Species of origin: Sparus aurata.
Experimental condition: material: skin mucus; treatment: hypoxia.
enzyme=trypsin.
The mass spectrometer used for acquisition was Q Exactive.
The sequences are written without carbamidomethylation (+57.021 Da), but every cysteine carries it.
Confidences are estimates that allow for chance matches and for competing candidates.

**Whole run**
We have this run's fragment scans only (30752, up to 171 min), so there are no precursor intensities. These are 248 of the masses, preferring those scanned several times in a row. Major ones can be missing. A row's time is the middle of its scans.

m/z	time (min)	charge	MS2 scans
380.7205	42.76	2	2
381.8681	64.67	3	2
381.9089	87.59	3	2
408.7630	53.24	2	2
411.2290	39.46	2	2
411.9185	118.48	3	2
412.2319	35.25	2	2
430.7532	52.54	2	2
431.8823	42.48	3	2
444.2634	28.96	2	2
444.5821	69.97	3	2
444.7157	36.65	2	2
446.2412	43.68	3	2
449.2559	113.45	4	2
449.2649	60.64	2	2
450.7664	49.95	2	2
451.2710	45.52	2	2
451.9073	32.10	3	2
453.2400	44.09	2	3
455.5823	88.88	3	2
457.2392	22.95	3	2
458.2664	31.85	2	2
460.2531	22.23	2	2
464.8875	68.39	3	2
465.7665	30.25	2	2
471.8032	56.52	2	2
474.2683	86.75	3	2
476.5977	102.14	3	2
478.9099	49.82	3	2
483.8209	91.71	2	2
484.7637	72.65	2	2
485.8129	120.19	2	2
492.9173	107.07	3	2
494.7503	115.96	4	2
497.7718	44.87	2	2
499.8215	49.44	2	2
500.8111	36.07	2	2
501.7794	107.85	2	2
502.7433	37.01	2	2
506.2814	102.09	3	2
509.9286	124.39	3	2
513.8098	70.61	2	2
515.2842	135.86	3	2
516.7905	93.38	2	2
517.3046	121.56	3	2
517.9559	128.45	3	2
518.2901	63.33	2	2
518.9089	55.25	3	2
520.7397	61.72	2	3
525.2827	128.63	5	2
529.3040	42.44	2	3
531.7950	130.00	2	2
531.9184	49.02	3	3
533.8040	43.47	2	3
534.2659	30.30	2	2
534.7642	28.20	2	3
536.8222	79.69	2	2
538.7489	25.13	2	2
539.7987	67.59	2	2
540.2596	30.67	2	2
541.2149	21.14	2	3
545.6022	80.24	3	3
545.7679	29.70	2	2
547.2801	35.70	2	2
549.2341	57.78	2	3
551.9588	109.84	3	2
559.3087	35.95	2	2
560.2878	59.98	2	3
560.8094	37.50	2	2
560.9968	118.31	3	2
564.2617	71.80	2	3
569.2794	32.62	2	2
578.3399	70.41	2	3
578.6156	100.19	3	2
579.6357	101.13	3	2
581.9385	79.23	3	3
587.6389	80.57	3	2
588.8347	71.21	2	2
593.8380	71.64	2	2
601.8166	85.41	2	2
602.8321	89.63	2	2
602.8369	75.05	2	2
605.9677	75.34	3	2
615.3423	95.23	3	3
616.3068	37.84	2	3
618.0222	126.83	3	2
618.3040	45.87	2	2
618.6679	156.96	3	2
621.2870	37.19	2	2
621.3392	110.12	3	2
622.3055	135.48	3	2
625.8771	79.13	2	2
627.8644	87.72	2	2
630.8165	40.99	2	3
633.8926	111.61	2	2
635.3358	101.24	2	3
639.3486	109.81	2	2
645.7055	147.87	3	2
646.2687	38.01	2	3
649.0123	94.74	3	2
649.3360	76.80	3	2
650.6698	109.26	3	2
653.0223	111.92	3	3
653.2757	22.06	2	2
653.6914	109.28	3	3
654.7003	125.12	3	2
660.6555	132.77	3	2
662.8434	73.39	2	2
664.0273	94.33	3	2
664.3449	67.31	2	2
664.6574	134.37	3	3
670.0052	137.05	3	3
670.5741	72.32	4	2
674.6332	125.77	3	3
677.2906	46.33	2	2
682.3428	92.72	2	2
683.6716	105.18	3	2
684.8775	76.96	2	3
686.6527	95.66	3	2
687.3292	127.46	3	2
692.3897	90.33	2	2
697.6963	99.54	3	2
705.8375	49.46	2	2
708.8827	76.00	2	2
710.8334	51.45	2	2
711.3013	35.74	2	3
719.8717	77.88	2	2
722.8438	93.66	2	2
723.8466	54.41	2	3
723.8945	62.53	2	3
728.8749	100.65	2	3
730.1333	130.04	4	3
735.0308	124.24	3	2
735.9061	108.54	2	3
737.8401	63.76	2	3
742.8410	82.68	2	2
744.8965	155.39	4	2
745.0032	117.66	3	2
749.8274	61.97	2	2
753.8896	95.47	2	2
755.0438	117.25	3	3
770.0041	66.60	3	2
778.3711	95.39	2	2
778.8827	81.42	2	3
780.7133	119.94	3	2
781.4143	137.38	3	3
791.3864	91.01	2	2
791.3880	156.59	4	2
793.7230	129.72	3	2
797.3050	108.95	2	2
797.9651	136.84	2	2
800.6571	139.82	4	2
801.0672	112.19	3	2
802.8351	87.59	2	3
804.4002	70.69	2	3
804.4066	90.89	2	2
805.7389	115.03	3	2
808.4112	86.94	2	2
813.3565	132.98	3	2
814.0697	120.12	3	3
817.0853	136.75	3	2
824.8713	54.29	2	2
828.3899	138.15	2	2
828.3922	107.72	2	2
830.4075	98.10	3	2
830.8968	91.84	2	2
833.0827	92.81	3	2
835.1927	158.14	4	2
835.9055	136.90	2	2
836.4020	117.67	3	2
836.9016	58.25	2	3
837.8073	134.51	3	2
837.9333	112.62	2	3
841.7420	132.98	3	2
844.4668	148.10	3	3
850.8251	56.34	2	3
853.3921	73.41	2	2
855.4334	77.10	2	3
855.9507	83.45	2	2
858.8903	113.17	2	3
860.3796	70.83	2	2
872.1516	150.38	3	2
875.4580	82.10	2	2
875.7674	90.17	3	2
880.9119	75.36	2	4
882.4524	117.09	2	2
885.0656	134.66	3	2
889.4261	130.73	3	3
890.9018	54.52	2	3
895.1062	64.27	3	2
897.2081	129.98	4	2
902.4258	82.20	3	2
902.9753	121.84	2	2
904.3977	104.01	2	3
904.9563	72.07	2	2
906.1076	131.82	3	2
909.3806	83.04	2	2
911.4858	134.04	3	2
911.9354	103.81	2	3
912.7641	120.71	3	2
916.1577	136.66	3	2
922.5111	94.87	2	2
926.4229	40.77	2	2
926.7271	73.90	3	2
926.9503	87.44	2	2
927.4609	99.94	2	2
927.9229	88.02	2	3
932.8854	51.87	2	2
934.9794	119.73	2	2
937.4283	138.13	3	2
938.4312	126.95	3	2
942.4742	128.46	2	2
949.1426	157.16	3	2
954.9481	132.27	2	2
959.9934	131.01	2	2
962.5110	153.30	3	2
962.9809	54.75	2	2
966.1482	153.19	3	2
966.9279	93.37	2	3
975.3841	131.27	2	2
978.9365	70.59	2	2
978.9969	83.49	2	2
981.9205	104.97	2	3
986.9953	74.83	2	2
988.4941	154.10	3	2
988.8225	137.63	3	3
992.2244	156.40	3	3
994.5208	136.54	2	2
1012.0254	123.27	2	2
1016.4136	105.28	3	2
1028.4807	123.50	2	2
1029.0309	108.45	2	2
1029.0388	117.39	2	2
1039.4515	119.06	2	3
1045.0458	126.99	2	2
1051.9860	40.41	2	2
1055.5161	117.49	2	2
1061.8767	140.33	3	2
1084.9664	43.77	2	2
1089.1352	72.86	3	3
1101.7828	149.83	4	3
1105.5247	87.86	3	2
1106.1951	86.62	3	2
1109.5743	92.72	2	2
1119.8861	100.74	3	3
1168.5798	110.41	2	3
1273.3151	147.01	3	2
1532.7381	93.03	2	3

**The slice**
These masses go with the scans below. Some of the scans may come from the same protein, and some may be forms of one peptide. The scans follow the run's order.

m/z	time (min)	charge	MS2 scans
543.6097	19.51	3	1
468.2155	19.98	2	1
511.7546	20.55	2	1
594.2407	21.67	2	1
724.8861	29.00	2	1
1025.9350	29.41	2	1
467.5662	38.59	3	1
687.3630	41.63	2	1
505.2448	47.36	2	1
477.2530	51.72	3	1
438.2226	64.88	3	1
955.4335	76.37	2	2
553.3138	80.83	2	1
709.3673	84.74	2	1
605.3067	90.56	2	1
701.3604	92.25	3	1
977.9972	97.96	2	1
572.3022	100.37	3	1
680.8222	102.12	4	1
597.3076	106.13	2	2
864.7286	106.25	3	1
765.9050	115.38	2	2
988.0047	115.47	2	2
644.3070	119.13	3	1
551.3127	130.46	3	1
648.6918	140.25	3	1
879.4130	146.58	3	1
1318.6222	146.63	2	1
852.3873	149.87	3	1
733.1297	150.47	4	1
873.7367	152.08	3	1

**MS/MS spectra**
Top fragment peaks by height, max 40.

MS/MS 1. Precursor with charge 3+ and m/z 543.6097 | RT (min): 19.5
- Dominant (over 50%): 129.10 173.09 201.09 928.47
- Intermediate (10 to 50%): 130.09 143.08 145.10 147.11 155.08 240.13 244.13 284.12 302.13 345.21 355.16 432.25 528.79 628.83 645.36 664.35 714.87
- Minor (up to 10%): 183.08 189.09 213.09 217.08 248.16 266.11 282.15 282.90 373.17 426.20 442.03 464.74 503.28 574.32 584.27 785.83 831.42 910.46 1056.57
Fragment assignments: 129.10 -> y1-18, 130.09 -> y1-17, 143.08 -> int(AA), 147.11 -> y1, 155.08 -> int(PG), 173.09 -> a2, 183.08 -> b2-18, 201.09 -> b2, 244.13 -> int(TAA), 248.16 -> y2, 284.12 -> b3-18, 302.13 -> b3, 345.21 -> y3, 355.16 -> b4-18, 373.17 -> b4, 426.20 -> b5-18, 432.25 -> y4, 464.74 -> y10(2+), 503.28 -> y5, 528.79 -> y11(2+), 574.32 -> y6, 628.83 -> y13(2+), 645.36 -> y7, 664.35 -> y14(2+), 714.87 -> y15(2+), 831.42 -> y9, 910.46 -> y10-18, 928.47 -> y10, 1056.57 -> y11
Best hit: AETAAEKPGEAAASPTK
Chance of being right: 99%

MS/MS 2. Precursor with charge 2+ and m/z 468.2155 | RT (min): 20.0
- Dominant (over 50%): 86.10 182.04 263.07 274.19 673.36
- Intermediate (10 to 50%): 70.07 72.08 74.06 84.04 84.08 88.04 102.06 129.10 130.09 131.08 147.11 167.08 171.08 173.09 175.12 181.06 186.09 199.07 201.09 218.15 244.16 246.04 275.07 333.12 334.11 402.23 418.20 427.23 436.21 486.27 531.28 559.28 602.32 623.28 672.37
Fragment assignments: 84.04 -> imm E-18, 86.10 -> imm L/I, 88.04 -> a1, 102.06 -> imm E, 175.12 -> y1, 199.07 -> b2-64, 263.07 -> b2, 334.11 -> b3, 418.20 -> y3, 436.21 -> parent-64(2+), 531.28 -> y4, 602.32 -> y5, 673.36 -> y6
Best hit: DM(+15.99)AAINER
Chance of being right: 99%

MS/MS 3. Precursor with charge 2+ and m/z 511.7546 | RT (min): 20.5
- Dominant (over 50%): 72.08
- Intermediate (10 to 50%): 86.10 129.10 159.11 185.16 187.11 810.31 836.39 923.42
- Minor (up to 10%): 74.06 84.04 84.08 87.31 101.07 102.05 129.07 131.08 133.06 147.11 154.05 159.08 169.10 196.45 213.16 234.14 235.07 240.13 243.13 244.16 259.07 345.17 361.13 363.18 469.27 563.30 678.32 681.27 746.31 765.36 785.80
Fragment assignments: 72.08 -> imm V, 84.04 -> imm E-18, 84.08 -> imm K-17, 86.10 -> imm L/I, 102.05 -> imm E, 129.10 -> y1-18, 131.08 -> int(SA-28), 147.11 -> y1, 159.08 -> int(SA), 159.11 -> a2, 169.10 -> b2-18, 187.11 -> b2, 234.14 -> y2, 240.13 -> b3-18, 243.13 -> int(IE), 345.17 -> b4, 361.13 -> int(SASD), 363.18 -> y3, 563.30 -> y5, 678.32 -> y6, 765.36 -> y7, 836.39 -> y8, 923.42 -> y9
Best hit: VSASDSIESK
Chance of being right: 99%

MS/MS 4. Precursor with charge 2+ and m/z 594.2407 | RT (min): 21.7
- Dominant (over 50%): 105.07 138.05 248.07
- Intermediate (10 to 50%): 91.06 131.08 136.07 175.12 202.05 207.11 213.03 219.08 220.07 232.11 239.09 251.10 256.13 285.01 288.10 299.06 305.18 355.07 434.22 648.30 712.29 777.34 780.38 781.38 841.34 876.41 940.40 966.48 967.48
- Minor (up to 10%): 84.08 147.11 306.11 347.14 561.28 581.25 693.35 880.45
Fragment assignments: 84.08 -> imm K-17, 147.11 -> y1, 220.07 -> a2, 248.07 -> b2, 305.18 -> y3, 347.14 -> b3, 434.22 -> y4, 581.25 -> y5, 648.30 -> y6-64, 712.29 -> y6, 777.34 -> y7-64, 841.34 -> y7, 876.41 -> y8-64, 940.40 -> y8
Best hit: SCVEMM(+15.99)EGTK
Chance of being right: 95%
Another precursor seems to contribute: AM(+15.99)SVSSSSSGIR/2 at m/z 592.78, with 175.12 -> y1, 219.08 -> b2, 306.11 -> b3, 693.35 -> y7, 780.38 -> y8, 966.48 -> y10

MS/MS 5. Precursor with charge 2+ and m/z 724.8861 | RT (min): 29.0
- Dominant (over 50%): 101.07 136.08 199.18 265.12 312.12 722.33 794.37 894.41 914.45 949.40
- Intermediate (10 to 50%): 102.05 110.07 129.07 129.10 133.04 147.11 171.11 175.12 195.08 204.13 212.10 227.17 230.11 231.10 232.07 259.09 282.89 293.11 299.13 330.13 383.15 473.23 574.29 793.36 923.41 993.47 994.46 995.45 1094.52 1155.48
Fragment assignments: 101.07 -> imm Q, 102.05 -> imm E, 129.10 -> y1-18, 147.11 -> y1, 199.18 -> a2, 212.10 -> int(TAG-18), 227.17 -> b2, 230.11 -> int(TAG), 473.23 -> y4-18, 722.33 -> y7, 793.36 -> y8, 894.41 -> y9, 993.47 -> y10, 1094.52 -> y11
Best hit: LIQTVTAGSSSQEK
Chance of being right: 99%

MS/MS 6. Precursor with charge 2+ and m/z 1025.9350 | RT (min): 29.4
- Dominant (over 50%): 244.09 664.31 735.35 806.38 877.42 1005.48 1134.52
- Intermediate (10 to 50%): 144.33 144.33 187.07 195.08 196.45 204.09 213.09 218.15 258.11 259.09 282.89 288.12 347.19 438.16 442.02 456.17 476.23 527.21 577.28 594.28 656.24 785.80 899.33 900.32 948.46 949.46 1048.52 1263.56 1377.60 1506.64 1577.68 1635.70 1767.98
Fragment assignments: 187.07 -> int(GE), 213.09 -> b2-18, 218.15 -> y2, 244.09 -> int(EN), 258.11 -> int(EGA), 259.09 -> int(EE), 288.12 -> b3, 347.19 -> y3, 456.17 -> b5-18, 476.23 -> y4, 527.21 -> b6-18, 577.28 -> y5, 656.24 -> b7-18, 664.31 -> y6, 735.35 -> y7, 806.38 -> y8, 877.42 -> y9, 899.33 -> b9-18, 900.32 -> b9-17, 948.46 -> y10, 1005.48 -> y11, 1134.52 -> y12, 1263.56 -> y13, 1377.60 -> y14, 1506.64 -> y15, 1577.68 -> y16
Best hit: ETGEGAENEEGAAAASTEEAK
Chance of being right: 99%

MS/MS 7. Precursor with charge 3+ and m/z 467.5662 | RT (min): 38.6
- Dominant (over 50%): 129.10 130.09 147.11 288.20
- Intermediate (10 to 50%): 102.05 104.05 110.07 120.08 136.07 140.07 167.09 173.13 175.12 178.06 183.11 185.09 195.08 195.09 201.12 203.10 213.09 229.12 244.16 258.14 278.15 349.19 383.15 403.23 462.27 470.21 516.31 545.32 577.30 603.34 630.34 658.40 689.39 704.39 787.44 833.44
Fragment assignments: 102.05 -> imm E, 104.05 -> imm M, 110.07 -> imm H, 129.10 -> y1-18, 130.09 -> y1-17, 147.11 -> y1, 167.09 -> a2, 195.09 -> b2, 278.15 -> y2, 349.19 -> y3, 462.27 -> y4, 470.21 -> b9(2+), 577.30 -> y5
Best hit: GHGSKEDIDIAMK
Chance of being right: 99%
Another precursor seems to contribute: ETTSLDLR/2 at m/z 467.75, with 175.12 -> y1, 288.20 -> y2, 403.23 -> y3, 516.31 -> y4, 603.34 -> y5, 704.39 -> y6

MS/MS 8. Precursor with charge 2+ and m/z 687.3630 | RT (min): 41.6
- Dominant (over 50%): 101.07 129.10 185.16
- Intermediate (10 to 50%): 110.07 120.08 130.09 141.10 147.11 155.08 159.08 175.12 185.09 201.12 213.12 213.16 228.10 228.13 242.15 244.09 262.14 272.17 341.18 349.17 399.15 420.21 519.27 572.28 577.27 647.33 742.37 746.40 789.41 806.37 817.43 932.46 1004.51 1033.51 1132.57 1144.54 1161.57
Fragment assignments: 101.07 -> imm Q, 129.10 -> y1-18, 130.09 -> y1-17, 147.11 -> y1, 159.08 -> int(AS), 185.16 -> a2, 213.16 -> b2, 228.13 -> int(VQ), 262.14 -> y2, 349.17 -> y3, 420.21 -> y4, 519.27 -> y5, 572.28 -> y11-18(2+), 647.33 -> y6, 746.40 -> y7, 817.43 -> y8, 932.46 -> y9, 1033.51 -> y10, 1144.54 -> y11-17, 1161.57 -> y11
Best hit: LVQTDAVQVASDK
Chance of being right: 90%

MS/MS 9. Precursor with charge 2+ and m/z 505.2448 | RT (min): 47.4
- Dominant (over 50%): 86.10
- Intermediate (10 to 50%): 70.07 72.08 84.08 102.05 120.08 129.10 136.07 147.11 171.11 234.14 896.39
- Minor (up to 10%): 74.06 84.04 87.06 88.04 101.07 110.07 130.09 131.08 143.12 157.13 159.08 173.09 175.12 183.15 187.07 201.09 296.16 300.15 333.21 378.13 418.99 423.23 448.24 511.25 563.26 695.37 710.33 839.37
Fragment assignments: 72.08 -> imm V, 84.04 -> imm E-18, 84.08 -> imm K-17, 86.10 -> imm L/I, 88.04 -> imm D, 102.05 -> imm E, 120.08 -> imm F, 129.10 -> y1-18, 130.09 -> y1-17, 143.12 -> a2, 147.11 -> y1, 159.08 -> int(GE-28), 171.11 -> b2, 187.07 -> int(GE), 234.14 -> y2, 300.15 -> b3, 333.21 -> y3, 378.13 -> int(FDD), 448.24 -> y4, 563.26 -> y5, 710.33 -> y6, 839.37 -> y7, 896.39 -> y8
Best hit: LGEFDDVSK
Chance of being right: 99%

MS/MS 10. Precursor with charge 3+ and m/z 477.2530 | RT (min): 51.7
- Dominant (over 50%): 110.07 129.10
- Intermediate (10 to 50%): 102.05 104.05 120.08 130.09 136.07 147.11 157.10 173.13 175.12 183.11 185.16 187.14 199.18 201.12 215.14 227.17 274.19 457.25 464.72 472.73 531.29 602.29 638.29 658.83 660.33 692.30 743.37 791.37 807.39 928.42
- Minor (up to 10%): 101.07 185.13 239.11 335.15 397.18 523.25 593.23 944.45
Fragment assignments: 102.05 -> imm E, 110.07 -> imm H, 120.08 -> imm F, 175.12 -> y1, 185.13 -> int(LA), 199.18 -> a2, 227.17 -> b2, 239.11 -> int(TH), 397.18 -> int(ASTH), 472.73 -> y8(2+), 523.25 -> y9(2+), 531.29 -> y5, 602.29 -> y11(2+), 658.83 -> y12(2+), 660.33 -> y6, 807.39 -> y7, 944.45 -> y8
Best hit: ILASTHFEPTSAR
Chance of being right: 99%

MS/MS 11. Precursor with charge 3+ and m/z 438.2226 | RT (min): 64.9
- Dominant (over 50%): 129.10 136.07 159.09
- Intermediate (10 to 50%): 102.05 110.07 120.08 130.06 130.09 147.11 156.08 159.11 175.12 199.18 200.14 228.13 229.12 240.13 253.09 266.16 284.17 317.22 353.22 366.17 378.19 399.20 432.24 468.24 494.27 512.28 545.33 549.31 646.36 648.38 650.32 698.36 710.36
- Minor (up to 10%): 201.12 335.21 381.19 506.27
Fragment assignments: 102.05 -> a1, 110.07 -> imm H, 129.10 -> y1-18, 130.09 -> y1-17, 147.11 -> y1, 159.09 -> imm W, 201.12 -> int(LD-28), 229.12 -> int(LD), 240.13 -> b2-18, 253.09 -> int(DH), 266.16 -> y2-18, 284.17 -> y2, 353.22 -> b3-18, 366.17 -> int(LDH), 381.19 -> y3-18, 399.20 -> y3, 468.24 -> b4-18, 494.27 -> y4-18, 512.28 -> y4, 698.36 -> y5
Best hit: EKLDEWLDHK
Chance of being right: 99%

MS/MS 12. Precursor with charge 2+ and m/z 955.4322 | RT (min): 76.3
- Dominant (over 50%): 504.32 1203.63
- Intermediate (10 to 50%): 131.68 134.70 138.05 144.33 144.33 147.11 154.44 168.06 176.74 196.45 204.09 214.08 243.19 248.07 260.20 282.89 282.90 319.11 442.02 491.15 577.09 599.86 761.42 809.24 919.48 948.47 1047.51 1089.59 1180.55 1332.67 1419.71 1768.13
Fragment assignments: 147.11 -> y1, 248.07 -> b2, 260.20 -> y2, 491.15 -> b5, 504.32 -> y4, 761.42 -> y6, 919.48 -> y8, 1089.59 -> y10, 1203.63 -> y12, 1332.67 -> y13, 1419.71 -> y14
Best hit: SCGGESEGGGLSAEQPFIK
Chance of being right: 99%

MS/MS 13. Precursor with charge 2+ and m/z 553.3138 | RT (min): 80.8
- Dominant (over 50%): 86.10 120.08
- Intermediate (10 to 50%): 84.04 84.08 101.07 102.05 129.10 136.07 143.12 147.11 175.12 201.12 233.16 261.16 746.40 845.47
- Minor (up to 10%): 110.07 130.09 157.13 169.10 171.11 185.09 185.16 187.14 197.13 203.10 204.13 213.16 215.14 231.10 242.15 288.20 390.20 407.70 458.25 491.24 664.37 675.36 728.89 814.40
Fragment assignments: 84.04 -> imm E-18, 84.08 -> imm K-17, 86.10 -> imm L/I, 102.05 -> imm E, 120.08 -> imm F, 129.10 -> y1-18, 130.09 -> y1-17, 143.12 -> int(VA-28), 147.11 -> y1, 171.11 -> int(VA), 185.16 -> int(LV-28), 187.14 -> int(IT-28), 197.13 -> int(IT-18), 213.16 -> int(LV), 215.14 -> int(IT), 233.16 -> a2, 242.15 -> int(VAA), 261.16 -> b2, 390.20 -> y3, 491.24 -> y4, 675.36 -> y6, 746.40 -> y7, 845.47 -> y8
Best hit: FLVAAITNEK
Chance of being right: 99%

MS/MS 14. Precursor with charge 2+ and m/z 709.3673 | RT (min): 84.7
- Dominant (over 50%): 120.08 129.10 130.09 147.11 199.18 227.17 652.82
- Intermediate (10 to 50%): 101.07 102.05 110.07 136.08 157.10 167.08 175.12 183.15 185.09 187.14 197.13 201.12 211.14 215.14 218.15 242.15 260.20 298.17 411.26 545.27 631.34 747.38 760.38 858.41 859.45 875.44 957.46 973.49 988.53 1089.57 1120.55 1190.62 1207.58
Fragment assignments: 101.07 -> imm Q, 102.05 -> imm E, 120.08 -> imm F, 129.10 -> y1-18, 130.09 -> y1-17, 147.11 -> y1, 183.15 -> a2, 211.14 -> b2, 260.20 -> y2, 298.17 -> b3, 545.27 -> int(PSFNV), 631.34 -> y6, 652.82 -> y12(2+), 760.38 -> y7, 859.45 -> y8, 973.49 -> y9, 1120.55 -> y10, 1207.58 -> y11
Best hit: IPSFNVEGQADIK
Chance of being right: 99%
Another precursor seems to contribute: LLTTLQEEASIAK/2 at m/z 708.90, with 218.15 -> y2, 227.17 -> b2, 747.38 -> y7, 875.44 -> y8, 988.53 -> y9, 1089.57 -> y10, 1190.62 -> y11

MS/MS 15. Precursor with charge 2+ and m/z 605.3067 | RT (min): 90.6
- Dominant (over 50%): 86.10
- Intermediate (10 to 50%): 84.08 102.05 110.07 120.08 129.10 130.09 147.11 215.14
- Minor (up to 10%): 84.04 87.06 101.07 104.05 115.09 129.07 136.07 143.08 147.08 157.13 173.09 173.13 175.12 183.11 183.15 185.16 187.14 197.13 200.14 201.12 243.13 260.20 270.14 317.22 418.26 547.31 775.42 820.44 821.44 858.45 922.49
Fragment assignments: 84.04 -> imm E-18, 84.08 -> imm K-17, 86.10 -> imm L/I, 102.05 -> imm E, 104.05 -> imm M, 129.10 -> y1-18, 130.09 -> y1-17, 147.08 -> a2, 147.11 -> y1, 173.13 -> int(SL-28), 183.11 -> int(SL-18), 201.12 -> int(SL), 215.14 -> int(IE-28), 243.13 -> int(IE), 260.20 -> y2, 270.14 -> b3-18, 418.26 -> y4, 547.31 -> y5, 775.42 -> y7, 858.45 -> y8-64
Best hit: SSLM(+15.99)DIEASLK
Chance of being right: 98%

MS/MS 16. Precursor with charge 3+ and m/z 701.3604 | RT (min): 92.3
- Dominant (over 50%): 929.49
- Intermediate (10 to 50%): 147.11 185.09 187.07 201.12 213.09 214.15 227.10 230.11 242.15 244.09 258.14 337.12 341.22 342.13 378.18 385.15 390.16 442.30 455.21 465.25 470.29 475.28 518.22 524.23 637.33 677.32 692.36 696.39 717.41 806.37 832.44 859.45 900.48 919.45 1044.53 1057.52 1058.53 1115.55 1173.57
Fragment assignments: 147.11 -> y1, 185.09 -> int(PD-28), 187.07 -> int(GE), 201.12 -> int(IS), 213.09 -> int(PD), 214.15 -> int(IQ-28), 227.10 -> int(PE), 242.15 -> int(IQ), 258.14 -> y2-17, 342.13 -> int(EPD), 390.16 -> int(PEY), 442.30 -> a4, 455.21 -> int(DLPE), 465.25 -> y8(2+), 470.29 -> b4, 475.28 -> y4, 518.22 -> int(PEYQ), 696.39 -> b6, 717.41 -> y6, 832.44 -> y7, 859.45 -> b7, 929.49 -> y8, 1044.53 -> b9, 1058.53 -> y9, 1115.55 -> y10, 1173.57 -> b10
Best hit: KIDLPEYQGEPDEISIQK
Chance of being right: 99%

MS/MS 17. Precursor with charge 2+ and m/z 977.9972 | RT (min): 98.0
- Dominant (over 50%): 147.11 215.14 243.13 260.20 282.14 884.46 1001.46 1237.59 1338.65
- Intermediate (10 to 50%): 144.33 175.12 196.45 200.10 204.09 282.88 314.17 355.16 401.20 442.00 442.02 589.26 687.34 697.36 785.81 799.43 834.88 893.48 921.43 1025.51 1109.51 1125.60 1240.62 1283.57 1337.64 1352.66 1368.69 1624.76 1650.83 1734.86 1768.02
Fragment assignments: 147.11 -> y1, 215.14 -> a2, 243.13 -> b2, 260.20 -> y2, 314.17 -> b3, 401.20 -> b4, 884.46 -> y8, 1125.60 -> y10, 1240.62 -> y11, 1368.69 -> y12
Best hit: LEASSVQDIQGHMEAVIK
Chance of being right: 99%

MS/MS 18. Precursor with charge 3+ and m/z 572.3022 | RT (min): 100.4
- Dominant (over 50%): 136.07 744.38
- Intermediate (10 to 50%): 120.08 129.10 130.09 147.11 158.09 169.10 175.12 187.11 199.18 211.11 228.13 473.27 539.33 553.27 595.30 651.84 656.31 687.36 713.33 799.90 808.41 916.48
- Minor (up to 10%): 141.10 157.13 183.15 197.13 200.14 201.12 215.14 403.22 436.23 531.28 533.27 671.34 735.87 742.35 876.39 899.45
Fragment assignments: 158.09 -> y1-17, 175.12 -> y1, 200.14 -> a2, 211.11 -> b2-17, 228.13 -> b2, 473.27 -> y7(2+), 595.30 -> y9(2+), 651.84 -> y10(2+), 687.36 -> y11(2+), 735.87 -> y12-17(2+), 744.38 -> y12(2+), 799.90 -> y13-17(2+), 808.41 -> y13(2+)
Best hit: VQNALEDLREIQMR
Chance of being right: 99%

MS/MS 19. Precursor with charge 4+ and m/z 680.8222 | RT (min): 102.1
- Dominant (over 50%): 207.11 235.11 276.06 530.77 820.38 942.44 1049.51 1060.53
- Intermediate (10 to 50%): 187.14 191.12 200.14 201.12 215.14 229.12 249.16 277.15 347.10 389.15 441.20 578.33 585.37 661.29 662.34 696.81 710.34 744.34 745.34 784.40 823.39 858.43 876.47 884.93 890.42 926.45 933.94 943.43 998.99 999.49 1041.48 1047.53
Fragment assignments: 207.11 -> a2, 235.11 -> b2, 347.10 -> int(ACD), 389.15 -> int(CDL), 662.34 -> y6, 876.47 -> y8, 884.93 -> y16(2+), 942.44 -> y17(2+), 998.99 -> y18(2+), 999.49 -> y18(2+) iso1, 1049.51 -> y19(2+)
Best hit: YACDLTLDSDTAHHMLTLSEGNKK
Chance of being right: 90%

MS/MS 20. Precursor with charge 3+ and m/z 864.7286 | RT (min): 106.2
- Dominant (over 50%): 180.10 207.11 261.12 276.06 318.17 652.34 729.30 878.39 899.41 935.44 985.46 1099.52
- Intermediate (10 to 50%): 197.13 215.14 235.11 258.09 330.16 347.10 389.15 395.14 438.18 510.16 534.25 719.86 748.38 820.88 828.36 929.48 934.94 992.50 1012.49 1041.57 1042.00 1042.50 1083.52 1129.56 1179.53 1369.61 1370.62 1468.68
Compared with scan 19, this peptide measures about 128.10 Da lighter. Shared peaks include scan 19's b2. Shifted by that mass, divided by the ion's charge: scan 19's y6 to 534.25 (y5 here), y8 to 748.38 (y7 here), y16(2+) to 820.88 (y15(2+) here), y17(2+) to 878.39 (y16(2+) here), y18(2+) to 934.94 (y17(2+) here).
Fragment assignments: 197.13 -> int(LT-18), 207.11 -> a2, 215.14 -> int(LT), 235.11 -> b2, 276.06 -> int(CD), 318.17 -> y3, 330.16 -> int(DLT), 347.10 -> int(ACD), 389.15 -> int(CDL), 395.14 -> b3, 510.16 -> b4, 534.25 -> y5, 719.86 -> y13(2+), 748.38 -> y7, 820.88 -> y15(2+), 878.39 -> y16(2+), 934.94 -> y17(2+), 935.44 -> y17(2+) iso1, 985.46 -> y18(2+), 992.50 -> y9, 1042.00 -> y19(2+), 1099.52 -> y20(2+), 1129.56 -> y10, 1179.53 -> y21(2+)
Best hit: YACDLTLDSDTAHHMLTLSEGNK
Chance of being right: 99%

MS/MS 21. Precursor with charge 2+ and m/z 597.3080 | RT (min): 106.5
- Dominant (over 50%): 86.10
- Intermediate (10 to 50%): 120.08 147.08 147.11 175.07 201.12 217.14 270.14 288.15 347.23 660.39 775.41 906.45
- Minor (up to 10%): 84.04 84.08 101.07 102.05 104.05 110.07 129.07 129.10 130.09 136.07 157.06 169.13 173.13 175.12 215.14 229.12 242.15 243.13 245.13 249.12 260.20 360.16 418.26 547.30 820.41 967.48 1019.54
Relative to scan 15, this peptide measures about 16.00 Da lighter. The peaks in common include that scan's y1, y2, y4, y5 and y7.
Fragment assignments: 84.04 -> imm E-18, 84.08 -> imm K-17, 86.10 -> imm L/I, 102.05 -> imm E, 104.05 -> imm M, 129.10 -> y1-18, 130.09 -> y1-17, 147.08 -> a2, 147.11 -> y1, 157.06 -> b2-18, 173.13 -> int(SL-28), 175.07 -> b2, 201.12 -> int(SL), 215.14 -> int(IE-28), 217.14 -> int(LM-28), 229.12 -> int(DI), 243.13 -> int(IE), 245.13 -> int(LM), 260.20 -> y2, 270.14 -> b3-18, 288.15 -> b3, 347.23 -> y3, 360.16 -> int(LMD), 418.26 -> y4, 547.30 -> y5, 660.39 -> y6, 775.41 -> y7, 906.45 -> y8, 1019.54 -> y9
Best hit: SSLMDIEASLK
Chance of being right: 99%

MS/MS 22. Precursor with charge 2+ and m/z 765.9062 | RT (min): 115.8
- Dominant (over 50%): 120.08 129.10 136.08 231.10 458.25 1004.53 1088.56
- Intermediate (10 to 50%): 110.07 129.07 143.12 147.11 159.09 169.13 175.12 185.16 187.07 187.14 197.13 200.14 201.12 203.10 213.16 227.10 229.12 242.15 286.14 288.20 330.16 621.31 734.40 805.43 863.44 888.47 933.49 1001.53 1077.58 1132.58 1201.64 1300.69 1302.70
Fragment assignments: 175.12 -> y1, 203.10 -> a2, 231.10 -> b2, 330.16 -> b3, 1001.53 -> y8, 1088.56 -> y9, 1201.64 -> y10, 1300.69 -> y11
Best hit: TEVLSDDLLQIER
Chance of being right: 90%
Another precursor seems to contribute: VEGLQAQALYPWR/2 at m/z 765.91, with 229.12 -> b2, 286.14 -> b3, 458.25 -> y3, 621.31 -> y4, 734.40 -> y5, 805.43 -> y6, 933.49 -> y7, 1004.53 -> y8, 1132.58 -> y9

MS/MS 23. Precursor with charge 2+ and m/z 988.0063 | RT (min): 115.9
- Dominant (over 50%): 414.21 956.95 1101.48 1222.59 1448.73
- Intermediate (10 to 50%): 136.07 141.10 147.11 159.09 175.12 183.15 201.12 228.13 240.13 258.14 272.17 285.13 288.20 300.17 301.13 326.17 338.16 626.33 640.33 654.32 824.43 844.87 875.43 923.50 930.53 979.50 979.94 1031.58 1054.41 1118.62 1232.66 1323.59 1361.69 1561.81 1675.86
Fragment assignments: 159.09 -> imm W, 175.12 -> y1, 272.17 -> a2, 288.20 -> y2, 300.17 -> b2, 414.21 -> b3, 930.53 -> y9, 979.50 -> parent-17(2+), 1031.58 -> y10, 1118.62 -> y11, 1232.66 -> y12, 1361.69 -> y13, 1448.73 -> y14, 1561.81 -> y15, 1675.86 -> y16
Best hit: IWNLSENSTGGSTQLVLR
Chance of being right: 90%

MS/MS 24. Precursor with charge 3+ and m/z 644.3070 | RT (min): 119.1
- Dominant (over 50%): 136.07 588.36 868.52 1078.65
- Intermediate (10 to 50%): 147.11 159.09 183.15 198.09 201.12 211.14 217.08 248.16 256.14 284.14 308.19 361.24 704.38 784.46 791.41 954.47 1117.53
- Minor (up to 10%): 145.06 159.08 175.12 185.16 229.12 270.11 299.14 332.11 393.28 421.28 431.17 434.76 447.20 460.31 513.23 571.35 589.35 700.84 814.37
Fragment assignments: 136.07 -> imm Y, 145.06 -> b2, 147.11 -> y1, 159.09 -> imm W, 198.09 -> b3-18, 248.16 -> y2, 332.11 -> int(SDE), 361.24 -> y3, 431.17 -> int(SDEV), 447.20 -> int(PWY), 460.31 -> y4, 513.23 -> b6-18, 589.35 -> y5, 700.84 -> y11(2+), 704.38 -> y6, 791.41 -> y7, 814.37 -> b8, 954.47 -> y8, 1117.53 -> y9
Best hit: GSASEVPWYYSDEVLTK
Chance of being right: 99%
Another precursor seems to contribute: LPPIPTVPLSVR/2 at m/z 644.90, with 175.12 -> y1, 211.14 -> b2, 308.19 -> b3, 421.28 -> b4, 571.35 -> y5, 868.52 -> y8, 1078.65 -> y10

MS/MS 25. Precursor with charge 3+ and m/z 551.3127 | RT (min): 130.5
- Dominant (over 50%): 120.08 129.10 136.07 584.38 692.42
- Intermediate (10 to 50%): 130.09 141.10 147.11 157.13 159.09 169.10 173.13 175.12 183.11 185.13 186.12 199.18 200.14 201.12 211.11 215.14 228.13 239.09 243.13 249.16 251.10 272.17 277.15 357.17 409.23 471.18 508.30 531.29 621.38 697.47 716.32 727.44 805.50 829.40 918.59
Fragment assignments: 136.07 -> imm Y, 157.13 -> int(IA-28), 175.12 -> y1, 185.13 -> int(IA), 200.14 -> a2, 211.11 -> b2-17, 228.13 -> b2, 249.16 -> int(LY-28), 272.17 -> y2, 277.15 -> int(LY), 409.23 -> y3, 508.30 -> y4, 621.38 -> y5, 692.42 -> y6, 716.32 -> b6-18, 805.50 -> y7, 829.40 -> b7-18, 918.59 -> y8
Best hit: QVDDLYLIAIVHPR
Chance of being right: 99%

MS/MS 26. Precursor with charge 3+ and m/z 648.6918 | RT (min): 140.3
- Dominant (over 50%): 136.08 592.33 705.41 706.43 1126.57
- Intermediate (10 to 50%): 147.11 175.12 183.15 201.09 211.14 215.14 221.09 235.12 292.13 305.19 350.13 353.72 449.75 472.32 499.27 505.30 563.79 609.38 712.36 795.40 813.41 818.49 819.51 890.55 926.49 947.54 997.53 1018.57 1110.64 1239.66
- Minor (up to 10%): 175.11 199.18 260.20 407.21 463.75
Fragment assignments: 147.11 -> y1, 183.15 -> int(PI-28), 201.09 -> int(AE), 211.14 -> int(PI), 215.14 -> int(TL), 260.20 -> y2, 407.21 -> b7(2+), 463.75 -> b8(2+), 499.27 -> b9(2+), 505.30 -> y5, 563.79 -> b10(2+), 592.33 -> y6, 705.41 -> y7, 712.36 -> b6, 795.40 -> b7-18, 813.41 -> b7, 818.49 -> y8, 926.49 -> b8, 947.54 -> y9, 997.53 -> b9, 1018.57 -> y10, 1126.57 -> b10, 1239.66 -> b11
Best hit: TPIREDTLAELLSGSTLK
Chance of being right: 99%

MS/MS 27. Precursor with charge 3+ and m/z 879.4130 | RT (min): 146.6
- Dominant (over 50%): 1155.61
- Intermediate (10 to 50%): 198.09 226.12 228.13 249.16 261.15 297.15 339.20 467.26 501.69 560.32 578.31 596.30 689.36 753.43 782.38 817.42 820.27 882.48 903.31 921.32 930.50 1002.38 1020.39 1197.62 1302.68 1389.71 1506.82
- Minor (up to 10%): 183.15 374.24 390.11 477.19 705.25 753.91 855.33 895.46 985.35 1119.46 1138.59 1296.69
Fragment assignments: 226.12 -> int(PQ), 228.13 -> int(VQ), 261.15 -> y2, 339.20 -> int(PQI), 374.24 -> y3, 390.11 -> b3, 467.26 -> int(PQIQ), 560.32 -> y4, 578.31 -> y9(2+), 596.30 -> int(PQIQE), 689.36 -> y5, 705.25 -> b6, 782.38 -> int(PQIQEW), 817.42 -> y6, 820.27 -> b7, 903.31 -> b8-18, 921.32 -> b8, 930.50 -> y7, 1002.38 -> b9-18, 1020.39 -> b9, 1119.46 -> b10, 1138.59 -> y9-17, 1155.61 -> y9, 1302.68 -> y10, 1389.71 -> y11
Best hit: CNDSLDDTVVQSFPQIQEWLNK
Chance of being right: 99%
Another precursor seems to contribute: IYPTYDFACPIVDSLEGVTHALR/3 at m/z 879.77, with 753.43 -> y7, 882.48 -> y8, 1197.62 -> y11, 1296.69 -> y12, 1506.82 -> y14

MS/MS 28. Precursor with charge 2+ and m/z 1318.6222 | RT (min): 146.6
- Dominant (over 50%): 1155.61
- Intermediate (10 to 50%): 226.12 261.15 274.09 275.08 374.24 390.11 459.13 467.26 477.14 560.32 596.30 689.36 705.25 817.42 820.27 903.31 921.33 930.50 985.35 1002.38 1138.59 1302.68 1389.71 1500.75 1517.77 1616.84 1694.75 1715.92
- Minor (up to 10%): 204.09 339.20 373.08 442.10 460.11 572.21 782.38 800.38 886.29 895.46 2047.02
The same neutral mass as scan 27, in a different charge state and at about the same time. Shared peaks include that scan's y3, y4, y5, y6, y7, y9, y10 and y11.
Fragment assignments: 226.12 -> int(PQ), 261.15 -> y2, 275.08 -> b2, 339.20 -> int(PQI), 373.08 -> b3-17, 374.24 -> y3, 390.11 -> b3, 459.13 -> b4-18, 460.11 -> b4-17, 467.26 -> int(PQIQ), 477.14 -> b4, 560.32 -> y4, 572.21 -> b5-18, 596.30 -> int(PQIQE), 689.36 -> y5, 705.25 -> b6, 782.38 -> int(PQIQEW), 800.38 -> y6-17, 817.42 -> y6, 820.27 -> b7, 903.31 -> b8-18, 921.33 -> b8, 930.50 -> y7, 1002.38 -> b9-18, 1138.59 -> y9-17, 1155.61 -> y9, 1302.68 -> y10, 1389.71 -> y11, 1500.75 -> y12-17, 1517.77 -> y12, 1616.84 -> y13, 1715.92 -> y14, 2047.02 -> y17
Best hit: CNDSLDDTVVQSFPQIQEWLNK
Chance of being right: 99%

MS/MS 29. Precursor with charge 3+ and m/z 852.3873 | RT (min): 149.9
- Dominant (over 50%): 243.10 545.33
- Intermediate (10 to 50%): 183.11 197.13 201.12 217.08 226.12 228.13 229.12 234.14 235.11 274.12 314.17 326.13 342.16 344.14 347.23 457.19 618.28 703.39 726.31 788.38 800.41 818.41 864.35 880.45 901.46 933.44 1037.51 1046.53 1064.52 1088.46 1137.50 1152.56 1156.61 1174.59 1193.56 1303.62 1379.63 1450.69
Fragment assignments: 183.11 -> int(LS-18), 201.12 -> int(LS), 217.08 -> int(SE), 229.12 -> int(EV), 234.14 -> y2, 243.10 -> b2, 314.17 -> a3, 326.13 -> int(EVD-18), 342.16 -> b3, 344.14 -> int(EVD), 347.23 -> y3, 457.19 -> b4, 545.33 -> y5, 703.39 -> y7, 800.41 -> y8-18, 818.41 -> y8, 933.44 -> y9, 1046.53 -> y10, 1174.59 -> y11, 1303.62 -> y12, 1450.69 -> y13
Best hit: (+42.01)-AEVDFGDSELFEQLDDSAPTLSK
Chance of being right: 90%

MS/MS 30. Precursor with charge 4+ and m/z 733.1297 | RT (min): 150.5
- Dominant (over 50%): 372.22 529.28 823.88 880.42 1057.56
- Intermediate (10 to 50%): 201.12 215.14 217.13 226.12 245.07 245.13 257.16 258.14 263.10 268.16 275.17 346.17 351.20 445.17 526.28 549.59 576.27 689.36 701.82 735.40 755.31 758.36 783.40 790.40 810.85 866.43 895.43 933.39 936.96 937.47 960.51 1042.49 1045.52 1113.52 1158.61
Fragment assignments: 215.14 -> int(TL), 217.13 -> a2, 245.07 -> int(DE), 245.13 -> b2, 257.16 -> y2-18, 258.14 -> y2-17, 268.16 -> int(IPG), 275.17 -> y2, 346.17 -> b3, 529.28 -> y9(2+), 549.59 -> b14(3+), 576.27 -> y4, 689.36 -> y5, 790.40 -> y6, 823.88 -> b14(2+), 880.42 -> b15(2+), 936.96 -> b16(2+), 937.47 -> b16(2+) iso1, 960.51 -> y8, 1057.56 -> y9
Best hit: PFTLGMLYDAHRDELIPGLTLWDQK
Chance of being right: 90%

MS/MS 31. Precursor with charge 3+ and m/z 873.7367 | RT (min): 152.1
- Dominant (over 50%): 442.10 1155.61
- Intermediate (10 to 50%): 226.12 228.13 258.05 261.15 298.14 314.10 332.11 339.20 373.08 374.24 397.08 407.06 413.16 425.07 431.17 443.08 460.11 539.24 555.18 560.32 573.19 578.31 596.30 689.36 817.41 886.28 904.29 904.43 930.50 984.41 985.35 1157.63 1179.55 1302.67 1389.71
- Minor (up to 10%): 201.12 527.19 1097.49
Relative to scan 27, the neutral mass is about 17.03 Da lighter. Shared peaks include scan 27's y4, y5, y6, y7, y9, y9(2+), y10 and y11. Shifted by that mass: that scan's b3 to 373.08, b8 to 904.29.
Fragment assignments: 201.12 -> int(SL), 226.12 -> int(PQ), 228.13 -> int(VQ), 258.05 -> b2, 261.15 -> y2, 314.10 -> int(DDT-18), 332.11 -> int(DDT), 339.20 -> int(PQI), 373.08 -> b3, 374.24 -> y3, 413.16 -> int(N(-17.03)DSL), 431.17 -> int(DSLD), 442.10 -> b4-18, 443.08 -> b4-17, 460.11 -> b4, 555.18 -> b5-18, 560.32 -> y4, 573.19 -> b5, 578.31 -> y9(2+), 596.30 -> int(PQIQE), 689.36 -> y5, 817.41 -> y6, 886.28 -> b8-18, 904.29 -> b8, 930.50 -> y7, 985.35 -> b9-18, 1155.61 -> y9, 1302.67 -> y10, 1389.71 -> y11
Best hit: CN(-17.03)DSLDDTVVQSFPQIQEWLNK
Chance of being right: 75%

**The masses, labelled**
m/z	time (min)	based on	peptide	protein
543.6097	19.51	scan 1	AETAAEKPGEAAASPTK	marcksa
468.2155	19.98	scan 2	DM(+15.99)AAINER	ZCCHC8
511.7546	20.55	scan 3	VSASDSIESK	B30.2/SPRY domain-containing protein (A0A671Y2X0)
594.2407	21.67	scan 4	SCVEMM(+15.99)EGTK	B30.2/SPRY domain-containing protein (A0A671Y2X0)
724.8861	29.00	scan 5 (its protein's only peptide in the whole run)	LIQTVTAGSSSQEK	RALGAPA2 (rests on one peptide)
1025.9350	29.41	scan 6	ETGEGAENEEGAAAASTEEAK	marcksa
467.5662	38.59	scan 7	GHGSKEDIDIAMK	HADH
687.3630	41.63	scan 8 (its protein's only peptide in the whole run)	LVQTDAVQVASDK	HIKESHI (rests on one peptide)
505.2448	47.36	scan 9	LGEFDDVSK	TBCB
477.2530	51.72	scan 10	ILASTHFEPTSAR	erap2
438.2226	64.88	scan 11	EKLDEWLDHK	B30.2/SPRY domain-containing protein (A0A671Y2X0)
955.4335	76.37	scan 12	SCGGESEGGGLSAEQPFIK	WDR91
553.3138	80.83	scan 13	FLVAAITNEK	B30.2/SPRY domain-containing protein (A0A671Y2X0)
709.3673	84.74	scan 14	IPSFNVEGQADIK	B30.2/SPRY domain-containing protein (A0A671Y2X0)
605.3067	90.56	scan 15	SSLM(+15.99)DIEASLK	B30.2/SPRY domain-containing protein (A0A671Y2X0)
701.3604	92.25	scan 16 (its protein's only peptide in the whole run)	KIDLPEYQGEPDEISIQK	ITPA (rests on one peptide)
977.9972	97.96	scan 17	LEASSVQDIQGHMEAVIK	B30.2/SPRY domain-containing protein (A0A671Y2X0)
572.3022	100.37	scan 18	VQNALEDLREIQMR	a variant or close relative of B30.2/SPRY domain-containing protein (A0A671Y2X0)
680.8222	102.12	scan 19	YACDLTLDSDTAHHMLTLSEGNKK	B30.2/SPRY domain-containing protein (A0A671Y2X0)
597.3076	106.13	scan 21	SSLMDIEASLK	B30.2/SPRY domain-containing protein (A0A671Y2X0)
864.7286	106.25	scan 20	YACDLTLDSDTAHHMLTLSEGNK	B30.2/SPRY domain-containing protein (A0A671Y2X0)
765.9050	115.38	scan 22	TEVLSDDLLQIER	arhgap17b
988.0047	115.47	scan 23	IWNLSENSTGGSTQLVLR	tbl1xr1b
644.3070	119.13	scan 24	GSASEVPWYYSDEVLTK	B30.2/SPRY domain-containing protein (A0A671Y2X0)
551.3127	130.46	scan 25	QVDDLYLIAIVHPR	DCPS
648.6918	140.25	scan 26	TPIREDTLAELLSGSTLK	DCPS
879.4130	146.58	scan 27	CNDSLDDTVVQSFPQIQEWLNK	B30.2/SPRY domain-containing protein (A0A671Y2X0)
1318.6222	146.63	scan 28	CNDSLDDTVVQSFPQIQEWLNK	B30.2/SPRY domain-containing protein (A0A671Y2X0)
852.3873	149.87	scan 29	(+42.01)-AEVDFGDSELFEQLDDSAPTLSK	ZCCHC8
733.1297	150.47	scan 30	PFTLGMLYDAHRDELIPGLTLWDQK	B30.2/SPRY domain-containing protein (A0A671Y2X0)
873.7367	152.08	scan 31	CN(-17.03)DSLDDTVVQSFPQIQEWLNK (uncertain)	B30.2/SPRY domain-containing protein (A0A671Y2X0), if the peptide is right

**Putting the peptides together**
- Scans 1 and 6: 2 peptides of Myristoylated alanine-rich C-kinase substrate (marcksa, A0A671UES0). These scans cover residues 37-53 and 168-188 of its 285 residues.
- Scans 2 and 29: 2 peptides of Zinc finger CCHC domain-containing protein 8 (ZCCHC8, A0A671VNI8). These scans cover residues 2-24 and 238-245 of its 810 residues.
- Scans 3, 4, 11, 13, 14, 15, 17, 18, 19, 20, 21, 24, 27, 28 and 30: 13 peptides of B30.2/SPRY domain-containing protein (LOC115570627, A0A671Y2X0) or of its close relatives. Scan 31 may belong here too.
- Scans 25 and 26: 2 peptides of m7GpppX diphosphatase (DCPS, A0A671Y491). These scans cover residues 82-99 and 206-219 of its 331 residues.